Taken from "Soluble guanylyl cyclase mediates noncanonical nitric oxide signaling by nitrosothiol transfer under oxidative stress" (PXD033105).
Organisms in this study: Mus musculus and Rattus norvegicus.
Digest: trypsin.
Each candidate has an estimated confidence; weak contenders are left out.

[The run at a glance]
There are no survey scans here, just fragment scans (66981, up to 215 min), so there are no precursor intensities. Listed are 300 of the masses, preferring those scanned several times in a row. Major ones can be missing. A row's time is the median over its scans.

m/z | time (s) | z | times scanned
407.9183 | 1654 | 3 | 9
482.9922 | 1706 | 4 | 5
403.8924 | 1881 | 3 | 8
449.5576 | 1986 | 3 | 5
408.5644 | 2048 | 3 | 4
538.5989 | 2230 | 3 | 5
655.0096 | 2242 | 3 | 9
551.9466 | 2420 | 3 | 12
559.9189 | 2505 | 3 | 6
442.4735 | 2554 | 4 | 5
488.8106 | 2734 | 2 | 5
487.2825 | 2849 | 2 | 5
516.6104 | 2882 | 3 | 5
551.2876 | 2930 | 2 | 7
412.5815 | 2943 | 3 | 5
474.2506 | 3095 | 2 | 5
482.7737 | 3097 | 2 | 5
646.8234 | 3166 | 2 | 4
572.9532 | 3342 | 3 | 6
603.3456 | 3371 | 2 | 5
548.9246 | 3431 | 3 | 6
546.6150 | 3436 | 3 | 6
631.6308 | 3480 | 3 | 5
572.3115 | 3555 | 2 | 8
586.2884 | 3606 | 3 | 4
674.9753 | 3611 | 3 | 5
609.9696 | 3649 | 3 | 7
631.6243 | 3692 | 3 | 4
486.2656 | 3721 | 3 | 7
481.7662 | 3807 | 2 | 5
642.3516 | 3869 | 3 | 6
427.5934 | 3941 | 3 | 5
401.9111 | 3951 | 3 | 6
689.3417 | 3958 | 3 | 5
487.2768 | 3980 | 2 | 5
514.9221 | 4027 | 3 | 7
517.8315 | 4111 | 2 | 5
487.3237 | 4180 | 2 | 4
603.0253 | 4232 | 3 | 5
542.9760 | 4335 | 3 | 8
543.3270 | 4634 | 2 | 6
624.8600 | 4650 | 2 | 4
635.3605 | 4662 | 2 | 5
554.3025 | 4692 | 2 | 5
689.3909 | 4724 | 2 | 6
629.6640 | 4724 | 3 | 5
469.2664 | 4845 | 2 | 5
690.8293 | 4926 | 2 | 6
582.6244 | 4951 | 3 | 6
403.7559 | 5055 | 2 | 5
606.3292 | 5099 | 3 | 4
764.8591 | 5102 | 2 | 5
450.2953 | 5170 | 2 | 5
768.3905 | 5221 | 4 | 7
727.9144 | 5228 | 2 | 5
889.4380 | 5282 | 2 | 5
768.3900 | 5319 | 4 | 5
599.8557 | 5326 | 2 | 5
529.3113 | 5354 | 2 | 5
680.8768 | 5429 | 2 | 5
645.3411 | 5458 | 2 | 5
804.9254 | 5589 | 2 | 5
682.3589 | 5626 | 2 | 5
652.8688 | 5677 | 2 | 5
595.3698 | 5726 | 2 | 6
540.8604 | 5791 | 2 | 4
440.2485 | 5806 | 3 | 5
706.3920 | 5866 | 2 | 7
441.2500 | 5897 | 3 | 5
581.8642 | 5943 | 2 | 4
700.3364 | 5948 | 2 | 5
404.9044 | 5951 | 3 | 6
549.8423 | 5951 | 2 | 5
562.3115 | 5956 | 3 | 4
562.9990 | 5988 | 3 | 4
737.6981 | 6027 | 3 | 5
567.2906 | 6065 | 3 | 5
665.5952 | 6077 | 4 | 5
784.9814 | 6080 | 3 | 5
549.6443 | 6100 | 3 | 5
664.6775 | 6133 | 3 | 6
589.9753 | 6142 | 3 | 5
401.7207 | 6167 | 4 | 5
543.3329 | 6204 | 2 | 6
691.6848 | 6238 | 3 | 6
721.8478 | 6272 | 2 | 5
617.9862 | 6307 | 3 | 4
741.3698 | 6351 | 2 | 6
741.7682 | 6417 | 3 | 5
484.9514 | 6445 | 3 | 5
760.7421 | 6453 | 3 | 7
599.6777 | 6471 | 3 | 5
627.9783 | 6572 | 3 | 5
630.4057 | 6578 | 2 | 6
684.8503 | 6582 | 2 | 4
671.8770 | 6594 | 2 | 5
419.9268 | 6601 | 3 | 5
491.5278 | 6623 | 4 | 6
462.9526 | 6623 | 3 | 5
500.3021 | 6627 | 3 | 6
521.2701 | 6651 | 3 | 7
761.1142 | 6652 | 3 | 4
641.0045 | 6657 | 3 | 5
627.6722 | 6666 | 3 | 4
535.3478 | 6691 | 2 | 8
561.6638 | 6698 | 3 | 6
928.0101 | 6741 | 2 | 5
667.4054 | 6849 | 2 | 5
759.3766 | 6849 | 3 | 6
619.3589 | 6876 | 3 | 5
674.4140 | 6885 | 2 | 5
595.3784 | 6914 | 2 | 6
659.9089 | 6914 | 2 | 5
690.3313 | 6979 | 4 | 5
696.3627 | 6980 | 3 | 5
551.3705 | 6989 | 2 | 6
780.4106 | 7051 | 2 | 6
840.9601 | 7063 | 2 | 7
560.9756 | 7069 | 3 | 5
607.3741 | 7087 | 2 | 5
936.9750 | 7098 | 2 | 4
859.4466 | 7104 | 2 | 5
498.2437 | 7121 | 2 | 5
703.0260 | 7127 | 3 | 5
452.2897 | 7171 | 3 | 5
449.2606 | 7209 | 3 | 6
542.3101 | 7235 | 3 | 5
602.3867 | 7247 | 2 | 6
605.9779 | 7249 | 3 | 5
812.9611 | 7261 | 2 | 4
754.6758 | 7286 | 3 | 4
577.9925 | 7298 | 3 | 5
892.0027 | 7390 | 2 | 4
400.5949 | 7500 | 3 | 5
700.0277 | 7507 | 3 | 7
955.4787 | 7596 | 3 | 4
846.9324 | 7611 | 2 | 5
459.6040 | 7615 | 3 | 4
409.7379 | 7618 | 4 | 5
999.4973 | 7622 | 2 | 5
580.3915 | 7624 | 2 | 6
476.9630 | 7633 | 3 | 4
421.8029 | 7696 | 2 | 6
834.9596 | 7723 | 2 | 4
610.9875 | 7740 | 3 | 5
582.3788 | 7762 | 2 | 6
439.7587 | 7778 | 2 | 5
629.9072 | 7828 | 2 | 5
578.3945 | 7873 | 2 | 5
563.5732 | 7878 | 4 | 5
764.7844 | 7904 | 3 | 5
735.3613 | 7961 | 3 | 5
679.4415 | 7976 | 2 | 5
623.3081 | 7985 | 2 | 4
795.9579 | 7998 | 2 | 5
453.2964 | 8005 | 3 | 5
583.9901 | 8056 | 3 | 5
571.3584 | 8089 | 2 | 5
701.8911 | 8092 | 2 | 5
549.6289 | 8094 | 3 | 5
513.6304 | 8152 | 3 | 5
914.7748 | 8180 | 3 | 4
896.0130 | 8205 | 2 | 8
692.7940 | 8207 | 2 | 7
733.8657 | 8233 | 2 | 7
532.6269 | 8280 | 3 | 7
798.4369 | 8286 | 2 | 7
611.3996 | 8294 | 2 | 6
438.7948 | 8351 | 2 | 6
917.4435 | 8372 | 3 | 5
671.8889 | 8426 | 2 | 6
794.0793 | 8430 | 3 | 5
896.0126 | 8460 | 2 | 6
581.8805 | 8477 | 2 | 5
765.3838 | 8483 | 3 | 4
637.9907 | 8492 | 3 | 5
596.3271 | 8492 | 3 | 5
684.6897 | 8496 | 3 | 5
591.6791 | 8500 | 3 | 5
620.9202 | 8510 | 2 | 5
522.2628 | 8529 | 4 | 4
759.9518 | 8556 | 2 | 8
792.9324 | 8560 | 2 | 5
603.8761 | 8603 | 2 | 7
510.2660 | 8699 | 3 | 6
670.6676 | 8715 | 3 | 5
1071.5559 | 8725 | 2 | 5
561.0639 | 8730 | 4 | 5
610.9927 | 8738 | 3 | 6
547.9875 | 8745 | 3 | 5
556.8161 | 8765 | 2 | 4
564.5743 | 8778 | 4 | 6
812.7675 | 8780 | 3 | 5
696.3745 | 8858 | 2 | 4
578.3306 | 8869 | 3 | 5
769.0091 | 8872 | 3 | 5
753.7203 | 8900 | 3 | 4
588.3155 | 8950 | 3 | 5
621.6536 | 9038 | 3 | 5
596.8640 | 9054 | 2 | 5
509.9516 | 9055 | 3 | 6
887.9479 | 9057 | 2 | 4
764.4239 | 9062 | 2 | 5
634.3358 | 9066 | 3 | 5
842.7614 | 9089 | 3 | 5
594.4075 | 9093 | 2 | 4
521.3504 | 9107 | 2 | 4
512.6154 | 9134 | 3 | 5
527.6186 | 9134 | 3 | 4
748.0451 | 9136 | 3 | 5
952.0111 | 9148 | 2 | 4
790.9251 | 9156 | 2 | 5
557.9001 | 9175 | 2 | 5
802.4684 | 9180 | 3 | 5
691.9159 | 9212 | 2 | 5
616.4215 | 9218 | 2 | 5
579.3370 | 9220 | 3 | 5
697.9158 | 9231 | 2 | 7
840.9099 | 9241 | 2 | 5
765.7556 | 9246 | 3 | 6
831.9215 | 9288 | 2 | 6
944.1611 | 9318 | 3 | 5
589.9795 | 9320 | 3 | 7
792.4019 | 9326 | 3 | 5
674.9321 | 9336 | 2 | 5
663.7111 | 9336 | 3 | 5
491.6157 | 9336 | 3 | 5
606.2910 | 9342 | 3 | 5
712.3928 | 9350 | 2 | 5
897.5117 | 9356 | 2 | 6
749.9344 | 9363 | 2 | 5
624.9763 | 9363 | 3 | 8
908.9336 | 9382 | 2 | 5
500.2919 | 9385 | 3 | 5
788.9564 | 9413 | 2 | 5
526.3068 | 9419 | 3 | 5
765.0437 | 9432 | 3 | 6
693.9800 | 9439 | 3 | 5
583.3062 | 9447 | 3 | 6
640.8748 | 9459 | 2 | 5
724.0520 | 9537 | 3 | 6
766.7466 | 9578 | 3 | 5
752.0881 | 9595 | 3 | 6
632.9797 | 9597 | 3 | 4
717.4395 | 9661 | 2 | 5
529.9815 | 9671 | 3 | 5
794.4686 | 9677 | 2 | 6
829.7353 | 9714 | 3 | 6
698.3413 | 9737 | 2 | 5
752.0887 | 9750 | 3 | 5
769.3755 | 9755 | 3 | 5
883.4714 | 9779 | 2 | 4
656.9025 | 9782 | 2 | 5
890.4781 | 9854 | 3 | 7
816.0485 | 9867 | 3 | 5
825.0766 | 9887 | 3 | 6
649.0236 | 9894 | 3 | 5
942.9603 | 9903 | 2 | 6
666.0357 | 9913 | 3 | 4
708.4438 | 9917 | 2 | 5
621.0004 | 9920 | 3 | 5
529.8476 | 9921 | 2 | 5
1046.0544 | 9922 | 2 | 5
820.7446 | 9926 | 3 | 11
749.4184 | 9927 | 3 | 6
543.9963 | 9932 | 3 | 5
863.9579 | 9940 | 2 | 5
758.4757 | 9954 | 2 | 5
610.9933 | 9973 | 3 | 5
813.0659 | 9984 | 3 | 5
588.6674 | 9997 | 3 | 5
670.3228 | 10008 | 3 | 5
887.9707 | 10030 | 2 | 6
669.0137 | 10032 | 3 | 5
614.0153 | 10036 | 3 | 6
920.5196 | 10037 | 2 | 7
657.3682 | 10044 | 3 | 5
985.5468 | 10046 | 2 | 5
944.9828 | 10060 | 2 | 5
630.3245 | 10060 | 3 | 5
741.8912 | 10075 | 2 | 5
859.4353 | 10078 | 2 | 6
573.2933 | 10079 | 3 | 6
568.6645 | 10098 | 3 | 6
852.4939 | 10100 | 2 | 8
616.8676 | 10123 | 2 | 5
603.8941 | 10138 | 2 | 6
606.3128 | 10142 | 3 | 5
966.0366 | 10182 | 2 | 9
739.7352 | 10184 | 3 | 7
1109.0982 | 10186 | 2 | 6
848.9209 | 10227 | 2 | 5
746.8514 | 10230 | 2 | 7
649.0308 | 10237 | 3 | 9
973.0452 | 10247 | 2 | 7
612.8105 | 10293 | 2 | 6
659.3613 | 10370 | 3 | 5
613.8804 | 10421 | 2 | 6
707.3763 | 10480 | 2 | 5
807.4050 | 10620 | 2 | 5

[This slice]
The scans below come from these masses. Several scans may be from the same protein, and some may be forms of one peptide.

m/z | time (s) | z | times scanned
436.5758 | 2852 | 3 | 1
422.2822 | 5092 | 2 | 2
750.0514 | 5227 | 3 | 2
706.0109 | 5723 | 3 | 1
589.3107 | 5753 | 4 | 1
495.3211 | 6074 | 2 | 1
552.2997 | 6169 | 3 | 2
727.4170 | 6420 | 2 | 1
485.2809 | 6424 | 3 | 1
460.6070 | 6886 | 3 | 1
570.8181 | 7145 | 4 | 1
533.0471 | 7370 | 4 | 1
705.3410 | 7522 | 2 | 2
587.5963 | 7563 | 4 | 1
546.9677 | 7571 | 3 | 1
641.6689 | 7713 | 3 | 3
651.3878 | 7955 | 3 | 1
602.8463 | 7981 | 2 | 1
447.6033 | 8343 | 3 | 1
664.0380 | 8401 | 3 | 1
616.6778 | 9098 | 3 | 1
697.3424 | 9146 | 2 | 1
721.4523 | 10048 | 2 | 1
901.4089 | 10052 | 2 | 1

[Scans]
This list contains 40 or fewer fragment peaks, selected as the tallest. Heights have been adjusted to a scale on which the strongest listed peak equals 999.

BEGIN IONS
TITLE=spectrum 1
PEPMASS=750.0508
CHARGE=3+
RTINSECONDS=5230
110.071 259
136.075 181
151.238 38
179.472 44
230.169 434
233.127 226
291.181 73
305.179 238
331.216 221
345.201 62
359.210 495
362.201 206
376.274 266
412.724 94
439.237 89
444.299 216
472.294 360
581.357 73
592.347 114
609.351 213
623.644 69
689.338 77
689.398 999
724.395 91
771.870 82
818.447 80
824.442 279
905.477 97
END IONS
Proposed peptides:
  [+229.1629]-ELHNTPYGTTSEPSEK[+229.1629] [99%]
From: BTB/POZ domain-containing protein KCTD5 (Kctd5, B5DEL1, Rattus norvegicus)
Fragment matches: 376.274 is y1 | 592.347 is y3 | 689.398 is y4 | 345.201 is y4 2+ | 818.447 is y5 | 905.477 is y6 | 359.210 is b1 | 472.294 is b2 | 609.351 is b3 | 305.179 is b3 2+ | 362.201 is b4 2+ | 824.442 is b5 | 412.724 is b5 2+ | 771.870 is b12-NH3 2+ | 331.216 is a1 | 444.299 is a2 | 581.357 is a3 | 110.071 is imm(H) | 136.075 is imm(Y) | 230.169 is tag ion

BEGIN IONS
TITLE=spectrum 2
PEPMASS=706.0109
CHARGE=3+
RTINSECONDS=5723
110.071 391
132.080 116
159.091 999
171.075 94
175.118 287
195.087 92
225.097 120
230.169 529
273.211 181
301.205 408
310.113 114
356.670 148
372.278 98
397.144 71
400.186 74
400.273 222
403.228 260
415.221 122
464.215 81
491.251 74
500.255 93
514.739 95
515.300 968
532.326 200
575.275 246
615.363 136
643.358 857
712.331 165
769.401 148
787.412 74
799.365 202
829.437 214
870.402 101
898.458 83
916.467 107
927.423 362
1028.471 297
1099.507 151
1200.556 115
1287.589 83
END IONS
Proposed peptides:
  [+229.1629]-AVDQWSTATGASHGDVER [99%]
From: Galectin-3-binding protein (Lgals3bp, O70513, Rattus norvegicus)
Fragment matches: 175.118 is y1 | 403.228 is y3 | 575.275 is y5 | 712.331 is y6 | 356.670 is y6 2+ | 799.365 is y7 | 400.186 is y7 2+ | 870.402 is y8 | 927.423 is y9 | 464.215 is y9 2+ | 1028.471 is y10 | 514.739 is y10 2+ | 1099.507 is y11 | 1200.556 is y12 | 1287.589 is y13 | 301.205 is b1 | 400.273 is b2 | 515.300 is b3 | 643.358 is b4 | 829.437 is b5 | 916.467 is b6 | 898.458 is b6-H2O | 273.211 is a1 | 372.278 is a2 | 615.363 is a4 | 195.087 is internal HG | 225.097 is internal SH | 310.113 is internal HGD | 397.144 is internal SHGD | 110.071 is imm(H) | 159.091 is imm(W) | 230.169 is tag ion

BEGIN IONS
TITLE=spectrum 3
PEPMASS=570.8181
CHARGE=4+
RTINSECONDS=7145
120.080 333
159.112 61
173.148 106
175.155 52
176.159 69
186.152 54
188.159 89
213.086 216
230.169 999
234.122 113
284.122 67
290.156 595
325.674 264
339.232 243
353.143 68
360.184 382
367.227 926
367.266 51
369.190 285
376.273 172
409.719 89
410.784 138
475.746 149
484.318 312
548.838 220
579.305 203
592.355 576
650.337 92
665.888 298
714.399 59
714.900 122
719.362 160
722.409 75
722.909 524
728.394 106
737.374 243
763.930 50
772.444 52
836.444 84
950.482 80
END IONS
Proposed peptides:
  [+229.1629]-HPDASVNFSEFSK[+229.1629]K[+229.1629] [99%]
From: High mobility group protein B1 (Hmgb1, P63159, Rattus norvegicus)
Fragment matches: 376.273 is y1 | 367.266 is y2 2+ | 410.784 is y3 2+ | 484.318 is y4 2+ | 548.838 is y5 2+ | 592.355 is y6 2+ | 665.888 is y7 2+ | 722.909 is y8 2+ | 772.444 is y9 2+ | 367.227 is b1 | 579.305 is b3 | 290.156 is b3 2+ | 650.337 is b4 | 325.674 is b4 2+ | 737.374 is b5 | 369.190 is b5 2+ | 836.444 is b6 | 950.482 is b7 | 475.746 is b7 2+ | 714.399 is y8-NH3 2+ | 763.930 is y9-NH3 2+ | 719.362 is b5-H2O | 360.184 is b5-H2O 2+ | 409.719 is b6-H2O 2+ | 339.232 is a1 | 213.086 is internal PD | 284.122 is internal PDA | 120.080 is imm(F) | 230.169 is tag ion

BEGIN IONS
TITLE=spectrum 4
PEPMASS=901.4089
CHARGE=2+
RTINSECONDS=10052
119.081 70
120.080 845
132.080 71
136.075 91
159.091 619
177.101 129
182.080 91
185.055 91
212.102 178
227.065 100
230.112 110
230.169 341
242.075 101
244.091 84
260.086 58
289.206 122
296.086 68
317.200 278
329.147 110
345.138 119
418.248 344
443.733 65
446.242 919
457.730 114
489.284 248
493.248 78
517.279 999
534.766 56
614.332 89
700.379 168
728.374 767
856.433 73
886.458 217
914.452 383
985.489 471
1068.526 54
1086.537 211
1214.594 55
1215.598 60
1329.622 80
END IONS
Proposed peptides:
  [+229.1629]-SEAPNWATQDSGFY [99%]
From: Eukaryotic translation initiation factor 3 subunit E (Eif3e, Q641X8, Rattus norvegicus)
Fragment matches: 182.080 is y1 | 329.147 is y2 | 317.200 is b1 | 446.242 is b2 | 517.279 is b3 | 614.332 is b4 | 728.374 is b5 | 914.452 is b6 | 985.489 is b7 | 1086.537 is b8 | 1214.594 is b9 | 1329.622 is b10 | 1068.526 is b8-H2O | 289.206 is a1 | 418.248 is a2 | 489.284 is a3 | 700.379 is a5 | 886.458 is a6 | 212.102 is internal PN | 230.112 is internal TQ | 242.075 is internal DSG-H2O | 244.091 is internal QD | 260.086 is internal DSG | 345.138 is internal TQD | 120.080 is imm(F) | 136.075 is imm(Y) | 159.091 is imm(W) | 230.169 is tag ion | 1215.598 is b9 iso1

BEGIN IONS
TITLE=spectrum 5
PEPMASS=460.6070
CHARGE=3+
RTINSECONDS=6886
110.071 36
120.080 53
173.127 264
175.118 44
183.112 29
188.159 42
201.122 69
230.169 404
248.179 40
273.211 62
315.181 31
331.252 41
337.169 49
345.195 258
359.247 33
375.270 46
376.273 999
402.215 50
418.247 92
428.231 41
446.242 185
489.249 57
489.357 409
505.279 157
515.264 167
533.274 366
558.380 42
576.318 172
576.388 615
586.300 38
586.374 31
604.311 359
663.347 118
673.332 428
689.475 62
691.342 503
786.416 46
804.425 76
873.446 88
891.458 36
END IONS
Proposed peptides:
  [+229.1629]-DTSASLSLK[+229.1629] [99%]
From: Nascent polypeptide associated complex subunit alpha (Naca, M0R9L0, Rattus norvegicus)
Fragment matches: 376.273 is y1 | 489.357 is y2 | 576.388 is y3 | 689.475 is y4 | 345.195 is b1 | 446.242 is b2 | 533.274 is b3 | 604.311 is b4 | 691.342 is b5 | 804.425 is b6 | 891.458 is b7 | 359.247 is y1-NH3 | 558.380 is y3-H2O | 428.231 is b2-H2O | 515.264 is b3-H2O | 586.300 is b4-H2O | 673.332 is b5-H2O | 786.416 is b6-H2O | 873.446 is b7-H2O | 418.247 is a2 | 505.279 is a3 | 576.318 is a4 | 663.347 is a5 | 173.127 is internal SL-CO | 183.112 is internal SL-H2O | 201.122 is internal SL | 230.169 is tag ion

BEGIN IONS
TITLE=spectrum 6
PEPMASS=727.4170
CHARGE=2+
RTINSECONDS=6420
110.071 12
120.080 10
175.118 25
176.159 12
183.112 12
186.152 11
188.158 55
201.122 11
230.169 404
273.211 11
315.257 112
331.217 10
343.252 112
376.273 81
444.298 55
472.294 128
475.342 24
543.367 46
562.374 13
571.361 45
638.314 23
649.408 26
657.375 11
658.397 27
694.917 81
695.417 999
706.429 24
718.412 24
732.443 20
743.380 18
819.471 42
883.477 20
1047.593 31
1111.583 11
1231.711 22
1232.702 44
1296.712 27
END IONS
Proposed peptides:
  [+229.1629]-IEVSM[+15.9949]SSVK[+229.1629] [99%]
From: Galectin-3-binding protein (Lgals3bp, O70513, Rattus norvegicus)
Fragment matches: 376.273 is y1 | 475.342 is y2 | 562.374 is y3 | 649.408 is y4 | 883.477 is y6 | 1111.583 is y8 | 343.252 is b1 | 472.294 is b2 | 571.361 is b3 | 658.397 is b4 | 732.443 is y5-CH4SO | 819.471 is y6-CH4SO | 315.257 is a1 | 444.298 is a2 | 543.367 is a3 | 695.417 is parent-CH4SO 2+ | 718.412 is parent-H2O 2+ | 230.169 is tag ion

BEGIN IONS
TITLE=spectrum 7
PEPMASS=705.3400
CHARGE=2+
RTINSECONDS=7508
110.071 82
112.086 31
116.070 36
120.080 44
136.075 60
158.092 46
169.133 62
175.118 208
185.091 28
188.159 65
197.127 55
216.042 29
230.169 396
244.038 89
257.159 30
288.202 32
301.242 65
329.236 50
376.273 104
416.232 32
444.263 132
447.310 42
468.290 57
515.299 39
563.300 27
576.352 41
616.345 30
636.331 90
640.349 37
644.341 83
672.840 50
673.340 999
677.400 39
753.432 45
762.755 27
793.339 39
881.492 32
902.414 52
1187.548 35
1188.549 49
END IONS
Proposed peptides:
  [+229.1629]-VDAEC[+45.9877]M[+15.9949]PVVR [99%]
From: Galectin-3-binding protein (Lgals3bp, O70513, Rattus norvegicus)
Fragment matches: 175.118 is y1 | 329.236 is b1 | 444.263 is b2 | 515.299 is b3 | 644.341 is b4 | 793.339 is b5 | 158.092 is y1-NH3 | 257.159 is y2-NH3 | 902.414 is y8-CH4SO | 301.242 is a1 | 616.345 is a4 | 673.340 is parent-CH4SO 2+ | 112.086 is imm(R-NH3) | 230.169 is tag ion

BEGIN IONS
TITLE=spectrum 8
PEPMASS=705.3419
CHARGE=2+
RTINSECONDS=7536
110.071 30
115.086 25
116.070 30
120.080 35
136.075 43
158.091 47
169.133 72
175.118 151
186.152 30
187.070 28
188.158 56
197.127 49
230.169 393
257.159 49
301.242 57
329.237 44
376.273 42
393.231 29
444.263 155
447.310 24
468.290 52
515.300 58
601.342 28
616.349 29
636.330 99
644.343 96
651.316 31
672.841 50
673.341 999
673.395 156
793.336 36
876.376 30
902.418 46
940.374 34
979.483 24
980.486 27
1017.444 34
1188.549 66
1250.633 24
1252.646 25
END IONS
Same precursor as scan 7 and at about the same time. The peaks in common include scan 7's b1, b2, b3, b4, b5 and y1.
Proposed peptides:
  [+229.1629]-VDAEC[+45.9877]M[+15.9949]PVVR [99%]
From: Galectin-3-binding protein (Lgals3bp, O70513, Rattus norvegicus)
Fragment matches: 175.118 is y1 | 329.237 is b1 | 444.263 is b2 | 515.300 is b3 | 644.343 is b4 | 793.336 is b5 | 940.374 is b6 | 158.091 is y1-NH3 | 257.159 is y2-NH3 | 902.418 is y8-CH4SO | 1017.444 is y9-CH4SO | 876.376 is b6-CH4SO | 301.242 is a1 | 616.349 is a4 | 673.341 is parent-CH4SO 2+ | 230.169 is tag ion

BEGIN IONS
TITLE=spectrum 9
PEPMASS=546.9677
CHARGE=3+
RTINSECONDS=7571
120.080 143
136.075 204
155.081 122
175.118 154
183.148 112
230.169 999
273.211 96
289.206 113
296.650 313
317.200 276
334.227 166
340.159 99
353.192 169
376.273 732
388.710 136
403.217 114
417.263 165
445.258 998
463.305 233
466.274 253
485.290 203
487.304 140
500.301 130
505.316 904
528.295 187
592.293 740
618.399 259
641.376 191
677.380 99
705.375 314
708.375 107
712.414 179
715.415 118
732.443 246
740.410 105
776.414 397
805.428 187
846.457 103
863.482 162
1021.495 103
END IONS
Proposed peptides:
  [+229.1629]-SQM[+15.9949]LAMNIEK[+229.1629] [99%]
From: Eukaryotic translation initiation factor 3 subunit E (Eif3e, Q641X8, Rattus norvegicus)
Fragment matches: 376.273 is y1 | 505.316 is y2 | 618.399 is y3 | 732.443 is y4 | 863.482 is y5 | 317.200 is b1 | 445.258 is b2 | 592.293 is b3 | 705.375 is b4 | 776.414 is b5 | 1021.495 is b7 | 487.304 is y2-H2O | 715.415 is y4-NH3 | 846.457 is y5-NH3 | 528.295 is b3-CH4SO | 641.376 is b4-CH4SO | 712.414 is b5-CH4SO | 289.206 is a1 | 417.263 is a2 | 677.380 is a4 | 230.169 is tag ion

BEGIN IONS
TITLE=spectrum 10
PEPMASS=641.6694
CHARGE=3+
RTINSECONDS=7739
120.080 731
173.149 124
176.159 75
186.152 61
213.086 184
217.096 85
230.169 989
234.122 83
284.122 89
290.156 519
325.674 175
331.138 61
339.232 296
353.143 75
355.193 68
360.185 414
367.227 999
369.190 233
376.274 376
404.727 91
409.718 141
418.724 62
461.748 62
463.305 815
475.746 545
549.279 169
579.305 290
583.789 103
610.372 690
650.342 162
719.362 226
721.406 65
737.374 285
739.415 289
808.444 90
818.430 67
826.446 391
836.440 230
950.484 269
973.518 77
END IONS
Relative to scan 3, this peptide measures about 357.26 Da lighter. Recurring here: that scan's b4, b4 2+, b5, b5 2+, b6, b7, b7 2+ and y1.
Proposed peptides:
  [+229.1629]-HPDASVNFSEFSK[+229.1629] [99%]
From: High mobility group protein B1 (Hmgb1, P63159, Rattus norvegicus)
Fragment matches: 376.274 is y1 | 463.305 is y2 | 610.372 is y3 | 739.415 is y4 | 826.446 is y5 | 973.518 is y6 | 367.227 is b1 | 579.305 is b3 | 290.156 is b3 2+ | 650.342 is b4 | 325.674 is b4 2+ | 737.374 is b5 | 369.190 is b5 2+ | 836.440 is b6 | 418.724 is b6 2+ | 950.484 is b7 | 475.746 is b7 2+ | 549.279 is b8 2+ | 721.406 is y4-H2O | 719.362 is b5-H2O | 360.185 is b5-H2O 2+ | 818.430 is b6-H2O | 409.718 is b6-H2O 2+ | 583.789 is b9-H2O 2+ | 339.232 is a1 | 808.444 is a6 | 213.086 is internal PD | 284.122 is internal PDA | 120.080 is imm(F) | 230.169 is tag ion

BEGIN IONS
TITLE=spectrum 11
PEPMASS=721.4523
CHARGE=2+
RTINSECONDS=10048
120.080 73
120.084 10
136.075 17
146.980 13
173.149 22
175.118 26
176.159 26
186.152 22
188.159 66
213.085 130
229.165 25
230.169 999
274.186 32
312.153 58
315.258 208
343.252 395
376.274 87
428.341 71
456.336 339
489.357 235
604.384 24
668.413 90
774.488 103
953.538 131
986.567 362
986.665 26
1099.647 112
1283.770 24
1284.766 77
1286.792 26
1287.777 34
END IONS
Proposed peptides:
  [+229.1629]-IIPDVADLK[+229.1629] [99%]
From: Protein EFR3 homolog A (Efr3a, Q8BG67, Mus musculus)
Fragment matches: 376.274 is y1 | 489.357 is y2 | 604.384 is y3 | 774.488 is y5 | 986.567 is y7 | 1099.647 is y8 | 343.252 is b1 | 456.336 is b2 | 668.413 is b4 | 953.538 is b7 | 315.258 is a1 | 428.341 is a2 | 213.085 is internal PD | 312.153 is internal PDV | 230.169 is tag ion

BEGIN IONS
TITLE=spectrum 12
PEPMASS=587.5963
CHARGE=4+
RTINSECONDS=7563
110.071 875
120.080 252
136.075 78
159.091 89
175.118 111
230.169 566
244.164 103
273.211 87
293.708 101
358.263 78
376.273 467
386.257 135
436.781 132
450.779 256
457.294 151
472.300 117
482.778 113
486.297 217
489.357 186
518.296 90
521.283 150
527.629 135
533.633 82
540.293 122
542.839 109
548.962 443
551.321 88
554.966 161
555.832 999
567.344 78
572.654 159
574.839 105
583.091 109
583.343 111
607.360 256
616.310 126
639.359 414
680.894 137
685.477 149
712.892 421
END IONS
Proposed peptides:
  [+229.1629]-K[+229.1629]TM[+15.9949]EALEFHTVPLK[+229.1629] [99%]
From: Galectin-3-binding protein (Lgals3bp, O70513, Rattus norvegicus)
Fragment matches: 376.273 is y1 | 489.357 is y2 | 293.708 is y3 2+ | 685.477 is y4 | 482.778 is b4 2+ | 518.296 is b5 2+ | 574.839 is b6 2+ | 639.359 is b7 2+ | 712.892 is b8 2+ | 521.283 is b9 3+ | 554.966 is b10 3+ | 358.263 is y1-H2O | 583.091 is parent-H2O 4+ | 583.343 is parent-NH3 4+ | 110.071 is imm(H) | 120.080 is imm(F) | 230.169 is tag ion

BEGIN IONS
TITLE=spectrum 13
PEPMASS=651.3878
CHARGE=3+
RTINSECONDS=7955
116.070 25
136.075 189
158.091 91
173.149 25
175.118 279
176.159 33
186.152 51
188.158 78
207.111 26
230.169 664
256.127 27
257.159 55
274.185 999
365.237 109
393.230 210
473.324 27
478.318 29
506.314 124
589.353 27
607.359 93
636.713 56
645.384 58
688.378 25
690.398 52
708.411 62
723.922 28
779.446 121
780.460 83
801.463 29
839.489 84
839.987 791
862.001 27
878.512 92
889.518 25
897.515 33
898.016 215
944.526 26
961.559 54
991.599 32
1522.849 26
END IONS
Proposed peptides:
  [+229.1629]-YLTTAVITNK[+229.1629]DVR [99%]
From: Eukaryotic translation initiation factor 3 subunit E (Eif3e, Q641X8, Rattus norvegicus)
Fragment matches: 175.118 is y1 | 274.185 is y2 | 961.559 is y6 | 723.922 is y11 2+ | 780.460 is y12 2+ | 393.230 is b1 | 506.314 is b2 | 607.359 is b3 | 708.411 is b4 | 779.446 is b5 | 878.512 is b6 | 991.599 is b7 | 839.987 is b11 2+ | 889.518 is b12 2+ | 158.091 is y1-NH3 | 257.159 is y2-NH3 | 944.526 is y6-NH3 | 589.353 is b3-H2O | 690.398 is b4-H2O | 365.237 is a1 | 478.318 is a2 | 645.384 is parent-H2O 3+ | 688.378 is internal TNK[+229.1629]D | 136.075 is imm(Y) | 230.169 is tag ion

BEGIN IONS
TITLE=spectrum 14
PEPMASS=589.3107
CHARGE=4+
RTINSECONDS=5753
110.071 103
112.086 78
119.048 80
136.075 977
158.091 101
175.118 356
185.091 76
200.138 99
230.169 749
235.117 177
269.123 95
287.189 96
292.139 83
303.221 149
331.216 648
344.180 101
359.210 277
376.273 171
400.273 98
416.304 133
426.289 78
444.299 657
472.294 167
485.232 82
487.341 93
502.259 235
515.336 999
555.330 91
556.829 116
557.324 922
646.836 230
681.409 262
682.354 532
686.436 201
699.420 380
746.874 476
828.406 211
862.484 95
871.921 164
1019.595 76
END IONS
Proposed peptides:
  [+229.1629]-TLAPSYEATERPHGIPTER [99%]
From: Nidogen 1 (Nid1, F1LM84, Rattus norvegicus)
Fragment matches: 175.118 is y1 | 502.259 is y4 | 646.836 is y11 2+ | 682.354 is y12 2+ | 746.874 is y13 2+ | 828.406 is y14 2+ | 871.921 is y15 2+ | 331.216 is b1 | 444.299 is b2 | 515.336 is b3 | 699.420 is b5 | 862.484 is b6 | 158.091 is y1-NH3 | 485.232 is y4-NH3 | 426.289 is b2-H2O | 681.409 is b5-H2O | 303.221 is a1 | 416.304 is a2 | 487.341 is a3 | 185.091 is internal PS | 235.117 is internal PH | 292.139 is internal PHG | 110.071 is imm(H) | 112.086 is imm(R-NH3) | 136.075 is imm(Y) | 230.169 is tag ion

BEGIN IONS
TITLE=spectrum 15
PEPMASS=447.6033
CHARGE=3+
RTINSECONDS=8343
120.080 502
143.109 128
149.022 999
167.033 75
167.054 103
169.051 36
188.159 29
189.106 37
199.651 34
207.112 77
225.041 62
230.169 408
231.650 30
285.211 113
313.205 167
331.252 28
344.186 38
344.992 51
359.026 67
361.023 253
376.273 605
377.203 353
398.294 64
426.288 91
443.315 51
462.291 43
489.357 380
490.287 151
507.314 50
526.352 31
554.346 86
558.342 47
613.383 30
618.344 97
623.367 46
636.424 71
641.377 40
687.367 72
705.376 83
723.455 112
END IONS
Proposed peptides:
  [+229.1629]-M[+15.9949]LQSFIK[+229.1629] [99%]
From: ATP synthase subunit ATP5MPL, mitochondrial (Atp5mpl, D3Z9R8, Rattus norvegicus)
Fragment matches: 376.273 is y1 | 489.357 is y2 | 636.424 is y3 | 723.455 is y4 | 377.203 is b1 | 490.287 is b2 | 618.344 is b3 | 705.376 is b4 | 426.288 is b2-CH4SO | 554.346 is b3-CH4SO | 641.377 is b4-CH4SO | 687.367 is b4-H2O | 462.291 is a2 | 120.080 is imm(F) | 230.169 is tag ion

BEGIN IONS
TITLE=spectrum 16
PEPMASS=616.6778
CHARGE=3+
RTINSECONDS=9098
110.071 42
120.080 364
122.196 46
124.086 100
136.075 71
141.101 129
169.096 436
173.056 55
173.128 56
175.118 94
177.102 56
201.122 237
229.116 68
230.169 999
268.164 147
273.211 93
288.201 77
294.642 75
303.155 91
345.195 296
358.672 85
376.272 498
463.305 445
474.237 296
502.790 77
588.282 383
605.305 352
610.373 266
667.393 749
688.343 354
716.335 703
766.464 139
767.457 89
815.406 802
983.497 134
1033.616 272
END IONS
Proposed peptides:
  [+229.1629]-DENQVPAVVGFSK[+229.1629] [99%]
From: Nidogen 1 (Nid1, F1LM84, Rattus norvegicus)
Fragment matches: 376.272 is y1 | 463.305 is y2 | 610.373 is y3 | 667.393 is y4 | 766.464 is y5 | 1033.616 is y8 | 345.195 is b1 | 474.237 is b2 | 588.282 is b3 | 716.335 is b4 | 815.406 is b5 | 983.497 is b7 | 688.343 is a4 | 141.101 is internal PA-CO | 169.096 is internal PA | 268.164 is internal VPA | 120.080 is imm(F) | 230.169 is tag ion

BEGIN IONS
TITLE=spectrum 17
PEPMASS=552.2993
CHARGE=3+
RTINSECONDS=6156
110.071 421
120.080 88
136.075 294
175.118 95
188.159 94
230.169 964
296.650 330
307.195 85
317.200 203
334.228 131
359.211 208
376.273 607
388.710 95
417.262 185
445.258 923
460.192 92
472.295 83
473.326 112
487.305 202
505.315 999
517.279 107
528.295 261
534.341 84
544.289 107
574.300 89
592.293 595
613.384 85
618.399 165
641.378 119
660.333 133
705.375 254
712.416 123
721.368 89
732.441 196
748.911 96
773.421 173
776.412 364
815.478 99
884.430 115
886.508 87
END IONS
Against scan 9, this peptide measures about 15.99 Da heavier. The peaks in common include that scan's b2, b3, b4, b5, y1, y2, y3 and y4.
Proposed peptides:
  [+229.1629]-SQM[+15.9949]LAM[+15.9949]NIEK[+229.1629] [99%]
From: Eukaryotic translation initiation factor 3 subunit E (Eif3e, Q641X8, Rattus norvegicus)
Fragment matches: 376.273 is y1 | 505.315 is y2 | 618.399 is y3 | 732.441 is y4 | 317.200 is b1 | 445.258 is b2 | 592.293 is b3 | 705.375 is b4 | 776.412 is b5 | 487.305 is y2-H2O | 815.478 is y5-CH4SO | 886.508 is y6-CH4SO | 528.295 is b3-CH4SO | 641.378 is b4-CH4SO | 712.416 is b5-CH4SO | 417.262 is a2 | 230.169 is tag ion

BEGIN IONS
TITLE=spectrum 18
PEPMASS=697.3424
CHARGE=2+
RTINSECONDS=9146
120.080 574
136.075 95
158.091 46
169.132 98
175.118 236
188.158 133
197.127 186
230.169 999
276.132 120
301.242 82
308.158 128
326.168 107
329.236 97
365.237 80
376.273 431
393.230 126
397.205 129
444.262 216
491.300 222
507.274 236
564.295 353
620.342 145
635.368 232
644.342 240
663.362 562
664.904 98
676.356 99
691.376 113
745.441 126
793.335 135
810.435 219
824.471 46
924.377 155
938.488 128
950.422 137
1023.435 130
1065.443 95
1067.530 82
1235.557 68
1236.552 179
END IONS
Against scan 7, this peptide measures about 16.00 Da lighter. Shared peaks include scan 7's b1, b2, b4, b5 and y1.
Proposed peptides:
  [+229.1629]-VDAEC[+45.9877]MPVVR [99%]
From: Galectin-3-binding protein (Lgals3bp, O70513, Rattus norvegicus)
Fragment matches: 175.118 is y1 | 950.422 is y8 | 1065.443 is y9 | 329.236 is b1 | 444.262 is b2 | 644.342 is b4 | 793.335 is b5 | 924.377 is b6 | 158.091 is y1-NH3 | 301.242 is a1 | 230.169 is tag ion

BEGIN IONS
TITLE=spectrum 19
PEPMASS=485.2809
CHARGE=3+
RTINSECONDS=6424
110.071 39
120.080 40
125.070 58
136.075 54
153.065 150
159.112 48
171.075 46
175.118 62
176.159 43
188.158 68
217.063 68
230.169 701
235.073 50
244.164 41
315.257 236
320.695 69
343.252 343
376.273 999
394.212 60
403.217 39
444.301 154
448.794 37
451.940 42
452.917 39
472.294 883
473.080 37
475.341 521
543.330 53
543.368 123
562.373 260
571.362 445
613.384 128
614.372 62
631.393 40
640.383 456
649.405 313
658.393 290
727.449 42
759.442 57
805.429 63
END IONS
The same neutral mass as scan 6, at another charge and at about the same time. Recurring here: scan 6's b1, b2, b3, b4, y1, y2, y3 and y4.
Proposed peptides:
  [+229.1629]-IEVSM[+15.9949]SSVK[+229.1629] [99%]
From: Galectin-3-binding protein (Lgals3bp, O70513, Rattus norvegicus)
Fragment matches: 376.273 is y1 | 475.341 is y2 | 562.373 is y3 | 649.405 is y4 | 343.252 is b1 | 472.294 is b2 | 571.362 is b3 | 658.393 is b4 | 805.429 is b5 | 631.393 is y4-H2O | 640.383 is b4-H2O | 315.257 is a1 | 444.301 is a2 | 543.368 is a3 | 217.063 is internal SM[+15.9949]-H2O | 235.073 is internal SM[+15.9949] | 230.169 is tag ion

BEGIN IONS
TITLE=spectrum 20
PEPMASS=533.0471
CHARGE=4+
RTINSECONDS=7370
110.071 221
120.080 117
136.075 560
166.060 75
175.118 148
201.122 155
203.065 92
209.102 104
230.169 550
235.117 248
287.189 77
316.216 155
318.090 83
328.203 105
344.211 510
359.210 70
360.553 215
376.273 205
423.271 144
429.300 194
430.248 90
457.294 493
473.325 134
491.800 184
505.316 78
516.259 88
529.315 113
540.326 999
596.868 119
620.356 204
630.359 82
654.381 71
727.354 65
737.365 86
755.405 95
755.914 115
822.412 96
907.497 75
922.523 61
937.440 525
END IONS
Proposed peptides:
  [+229.1629]-NLYSDDIPHALREK[+229.1629] [99%]
From: Eukaryotic translation initiation factor 3 subunit E (Eif3e, Q641X8, Rattus norvegicus)
Fragment matches: 376.273 is y1 | 505.316 is y2 | 423.271 is y5 2+ | 491.800 is y6 2+ | 328.203 is y6 3+ | 540.326 is y7 2+ | 360.553 is y7 3+ | 596.868 is y8 2+ | 654.381 is y9 2+ | 755.405 is y11 2+ | 344.211 is b1 | 457.294 is b2 | 620.356 is b3 | 822.412 is b5 | 937.440 is b6 | 316.216 is a1 | 429.300 is a2 | 203.065 is internal SD | 209.102 is internal HA | 235.117 is internal PH | 318.090 is internal SDD | 110.071 is imm(H) | 136.075 is imm(Y) | 230.169 is tag ion

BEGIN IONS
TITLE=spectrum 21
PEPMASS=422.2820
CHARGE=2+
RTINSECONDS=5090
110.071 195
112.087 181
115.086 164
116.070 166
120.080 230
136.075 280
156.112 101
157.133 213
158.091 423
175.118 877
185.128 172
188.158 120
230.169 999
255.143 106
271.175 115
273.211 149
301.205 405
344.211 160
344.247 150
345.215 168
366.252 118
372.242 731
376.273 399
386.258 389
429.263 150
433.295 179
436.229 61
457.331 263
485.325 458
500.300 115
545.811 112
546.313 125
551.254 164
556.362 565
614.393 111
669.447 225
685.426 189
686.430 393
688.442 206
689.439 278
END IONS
Proposed peptides: unknown

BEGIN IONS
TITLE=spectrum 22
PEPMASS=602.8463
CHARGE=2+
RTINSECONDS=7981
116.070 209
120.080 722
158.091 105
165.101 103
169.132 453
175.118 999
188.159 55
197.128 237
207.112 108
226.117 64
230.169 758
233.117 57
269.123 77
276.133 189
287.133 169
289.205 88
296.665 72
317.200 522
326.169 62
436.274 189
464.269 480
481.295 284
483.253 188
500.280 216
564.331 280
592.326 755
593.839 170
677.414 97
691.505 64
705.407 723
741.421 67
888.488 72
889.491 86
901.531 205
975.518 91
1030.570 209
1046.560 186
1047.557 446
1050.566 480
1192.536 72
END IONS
Proposed peptides:
  [+229.1629]-SFQLPVER [99%]
From: Nidogen 1 (Nid1, F1LM84, Rattus norvegicus)
Fragment matches: 175.118 is y1 | 500.280 is y4 | 741.421 is y6 | 888.488 is y7 | 317.200 is b1 | 464.269 is b2 | 592.326 is b3 | 705.407 is b4 | 901.531 is b6 | 1030.570 is b7 | 158.091 is y1-NH3 | 287.133 is y2-NH3 | 483.253 is y4-NH3 | 289.205 is a1 | 436.274 is a2 | 564.331 is a3 | 677.414 is a4 | 593.839 is parent-H2O 2+ | 169.132 is internal PV-CO | 197.128 is internal PV | 276.133 is internal FQ | 326.169 is internal PVE | 120.080 is imm(F) | 230.169 is tag ion

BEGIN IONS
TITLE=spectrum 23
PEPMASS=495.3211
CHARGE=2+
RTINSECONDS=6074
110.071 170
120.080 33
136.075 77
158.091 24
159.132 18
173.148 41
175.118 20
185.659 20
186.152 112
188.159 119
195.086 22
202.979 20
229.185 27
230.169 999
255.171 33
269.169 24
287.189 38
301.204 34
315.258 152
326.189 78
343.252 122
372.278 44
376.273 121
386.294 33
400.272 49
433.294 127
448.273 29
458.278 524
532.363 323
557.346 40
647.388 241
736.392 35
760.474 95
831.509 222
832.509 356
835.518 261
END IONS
Proposed peptides: no confident match

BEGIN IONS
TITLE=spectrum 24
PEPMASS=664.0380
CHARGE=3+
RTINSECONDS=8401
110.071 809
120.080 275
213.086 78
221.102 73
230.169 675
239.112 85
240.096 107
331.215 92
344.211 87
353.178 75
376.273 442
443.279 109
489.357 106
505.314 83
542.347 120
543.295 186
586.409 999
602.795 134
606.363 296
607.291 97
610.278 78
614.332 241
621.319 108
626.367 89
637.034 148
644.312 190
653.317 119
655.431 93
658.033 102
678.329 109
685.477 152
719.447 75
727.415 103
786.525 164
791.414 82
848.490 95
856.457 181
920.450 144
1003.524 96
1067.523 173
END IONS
Compared with scan 12, this peptide measures about 357.26 Da lighter. The peaks in common include scan 12's y1, y2 and y4.
Proposed peptides:
  [+229.1629]-TM[+15.9949]EALEFHTVPLK[+229.1629] [99%]
From: Galectin-3-binding protein (Lgals3bp, O70513, Rattus norvegicus)
Fragment matches: 376.273 is y1 | 489.357 is y2 | 586.409 is y3 | 685.477 is y4 | 786.525 is y5 | 331.215 is b1 | 607.291 is b3 | 678.329 is b4 | 791.414 is b5 | 920.450 is b6 | 1067.523 is b7 | 602.795 is b8 2+ | 653.317 is b9 2+ | 543.295 is b3-CH4SO | 614.332 is b4-CH4SO | 727.415 is b5-CH4SO | 856.457 is b6-CH4SO | 1003.524 is b7-CH4SO | 644.312 is b9-H2O 2+ | 658.033 is parent-H2O 3+ | 221.102 is internal HT-H2O | 239.112 is internal HT | 110.071 is imm(H) | 120.080 is imm(F) | 230.169 is tag ion

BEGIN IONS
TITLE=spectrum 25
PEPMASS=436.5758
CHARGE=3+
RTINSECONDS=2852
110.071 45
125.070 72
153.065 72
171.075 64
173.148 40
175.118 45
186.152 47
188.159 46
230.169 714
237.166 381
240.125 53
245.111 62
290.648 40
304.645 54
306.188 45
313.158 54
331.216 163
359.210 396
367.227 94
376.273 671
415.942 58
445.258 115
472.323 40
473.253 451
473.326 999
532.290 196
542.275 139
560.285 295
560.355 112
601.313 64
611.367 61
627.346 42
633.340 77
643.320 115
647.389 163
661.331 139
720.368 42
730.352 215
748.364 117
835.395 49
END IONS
Proposed peptides:
  [+229.1629]-ENSTSSPK[+229.1629] [99%]
From: Nascent polypeptide associated complex subunit alpha (Naca, M0R9L0, Rattus norvegicus)
Fragment matches: 376.273 is y1 | 473.326 is y2 | 237.166 is y2 2+ | 560.355 is y3 | 647.389 is y4 | 359.210 is b1 | 473.253 is b2 | 560.285 is b3 | 661.331 is b4 | 748.364 is b5 | 835.395 is b6 | 542.275 is b3-H2O | 643.320 is b4-H2O | 730.352 is b5-H2O | 331.216 is a1 | 445.258 is a2 | 532.290 is a3 | 633.340 is a4 | 720.368 is a5 | 230.169 is tag ion

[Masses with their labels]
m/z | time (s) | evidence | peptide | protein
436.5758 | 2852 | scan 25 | [+229.1629]-ENSTSSPK[+229.1629] | Naca
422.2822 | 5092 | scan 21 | unknown | -
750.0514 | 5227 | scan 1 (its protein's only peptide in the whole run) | [+229.1629]-ELHNTPYGTTSEPSEK[+229.1629] | Kctd5 (rests on one peptide)
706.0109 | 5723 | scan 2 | [+229.1629]-AVDQWSTATGASHGDVER | Lgals3bp
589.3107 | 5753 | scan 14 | [+229.1629]-TLAPSYEATERPHGIPTER | Nid1
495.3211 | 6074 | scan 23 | unknown | -
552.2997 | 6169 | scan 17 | [+229.1629]-SQM[+15.9949]LAM[+15.9949]NIEK[+229.1629] | Eif3e
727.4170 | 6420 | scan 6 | [+229.1629]-IEVSM[+15.9949]SSVK[+229.1629] | Lgals3bp
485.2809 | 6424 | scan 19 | [+229.1629]-IEVSM[+15.9949]SSVK[+229.1629] | Lgals3bp
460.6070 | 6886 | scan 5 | [+229.1629]-DTSASLSLK[+229.1629] | Naca
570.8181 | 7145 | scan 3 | [+229.1629]-HPDASVNFSEFSK[+229.1629]K[+229.1629] | Hmgb1
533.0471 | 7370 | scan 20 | [+229.1629]-NLYSDDIPHALREK[+229.1629] | Eif3e
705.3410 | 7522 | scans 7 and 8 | [+229.1629]-VDAEC[+45.9877]M[+15.9949]PVVR | Lgals3bp
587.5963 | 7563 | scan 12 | [+229.1629]-K[+229.1629]TM[+15.9949]EALEFHTVPLK[+229.1629] | Lgals3bp
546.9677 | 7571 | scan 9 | [+229.1629]-SQM[+15.9949]LAMNIEK[+229.1629] | Eif3e
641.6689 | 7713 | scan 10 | [+229.1629]-HPDASVNFSEFSK[+229.1629] | Hmgb1
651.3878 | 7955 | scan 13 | [+229.1629]-YLTTAVITNK[+229.1629]DVR | Eif3e
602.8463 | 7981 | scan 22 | [+229.1629]-SFQLPVER | Nid1
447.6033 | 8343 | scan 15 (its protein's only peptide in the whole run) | [+229.1629]-M[+15.9949]LQSFIK[+229.1629] | Atp5mpl (rests on one peptide)
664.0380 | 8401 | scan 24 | [+229.1629]-TM[+15.9949]EALEFHTVPLK[+229.1629] | Lgals3bp
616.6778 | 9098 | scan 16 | [+229.1629]-DENQVPAVVGFSK[+229.1629] | Nid1
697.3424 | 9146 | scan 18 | [+229.1629]-VDAEC[+45.9877]MPVVR | Lgals3bp
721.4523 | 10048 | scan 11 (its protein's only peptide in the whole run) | [+229.1629]-IIPDVADLK[+229.1629] | Efr3a (rests on one peptide)
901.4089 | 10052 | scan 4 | [+229.1629]-SEAPNWATQDSGFY | Eif3e

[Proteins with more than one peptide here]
- Scans 2, 6, 7, 8, 12, 18, 19 and 24: 5 peptides of Galectin-3-binding protein (Lgals3bp, O70513, Rattus norvegicus). These scans cover residues 197-206, 217-225, 324-341 and 376-389 of its 574 residues.
- Scans 3 and 10: 2 peptides of High mobility group protein B1 (Hmgb1, P63159, Rattus norvegicus). These scans cover residues 31-44 of its 215 residues.
- Scans 4, 9, 13, 17 and 20: 4 peptides of Eukaryotic translation initiation factor 3 subunit E (Eif3e, Q641X8, Rattus norvegicus). These scans cover residues 60-73, 256-268, 415-424 and 432-445 of its 445 residues.
- Scans 5 and 25: 2 peptides of Nascent polypeptide associated complex subunit alpha (Naca, M0R9L0, Rattus norvegicus). These scans cover residues 789-797 and 1185-1192 of its 2163 residues.
- Scans 14, 16 and 22: 3 peptides of Nidogen 1 (Nid1, F1LM84, Rattus norvegicus). These scans cover residues 211-223, 330-348 and 351-358 of its 1246 residues.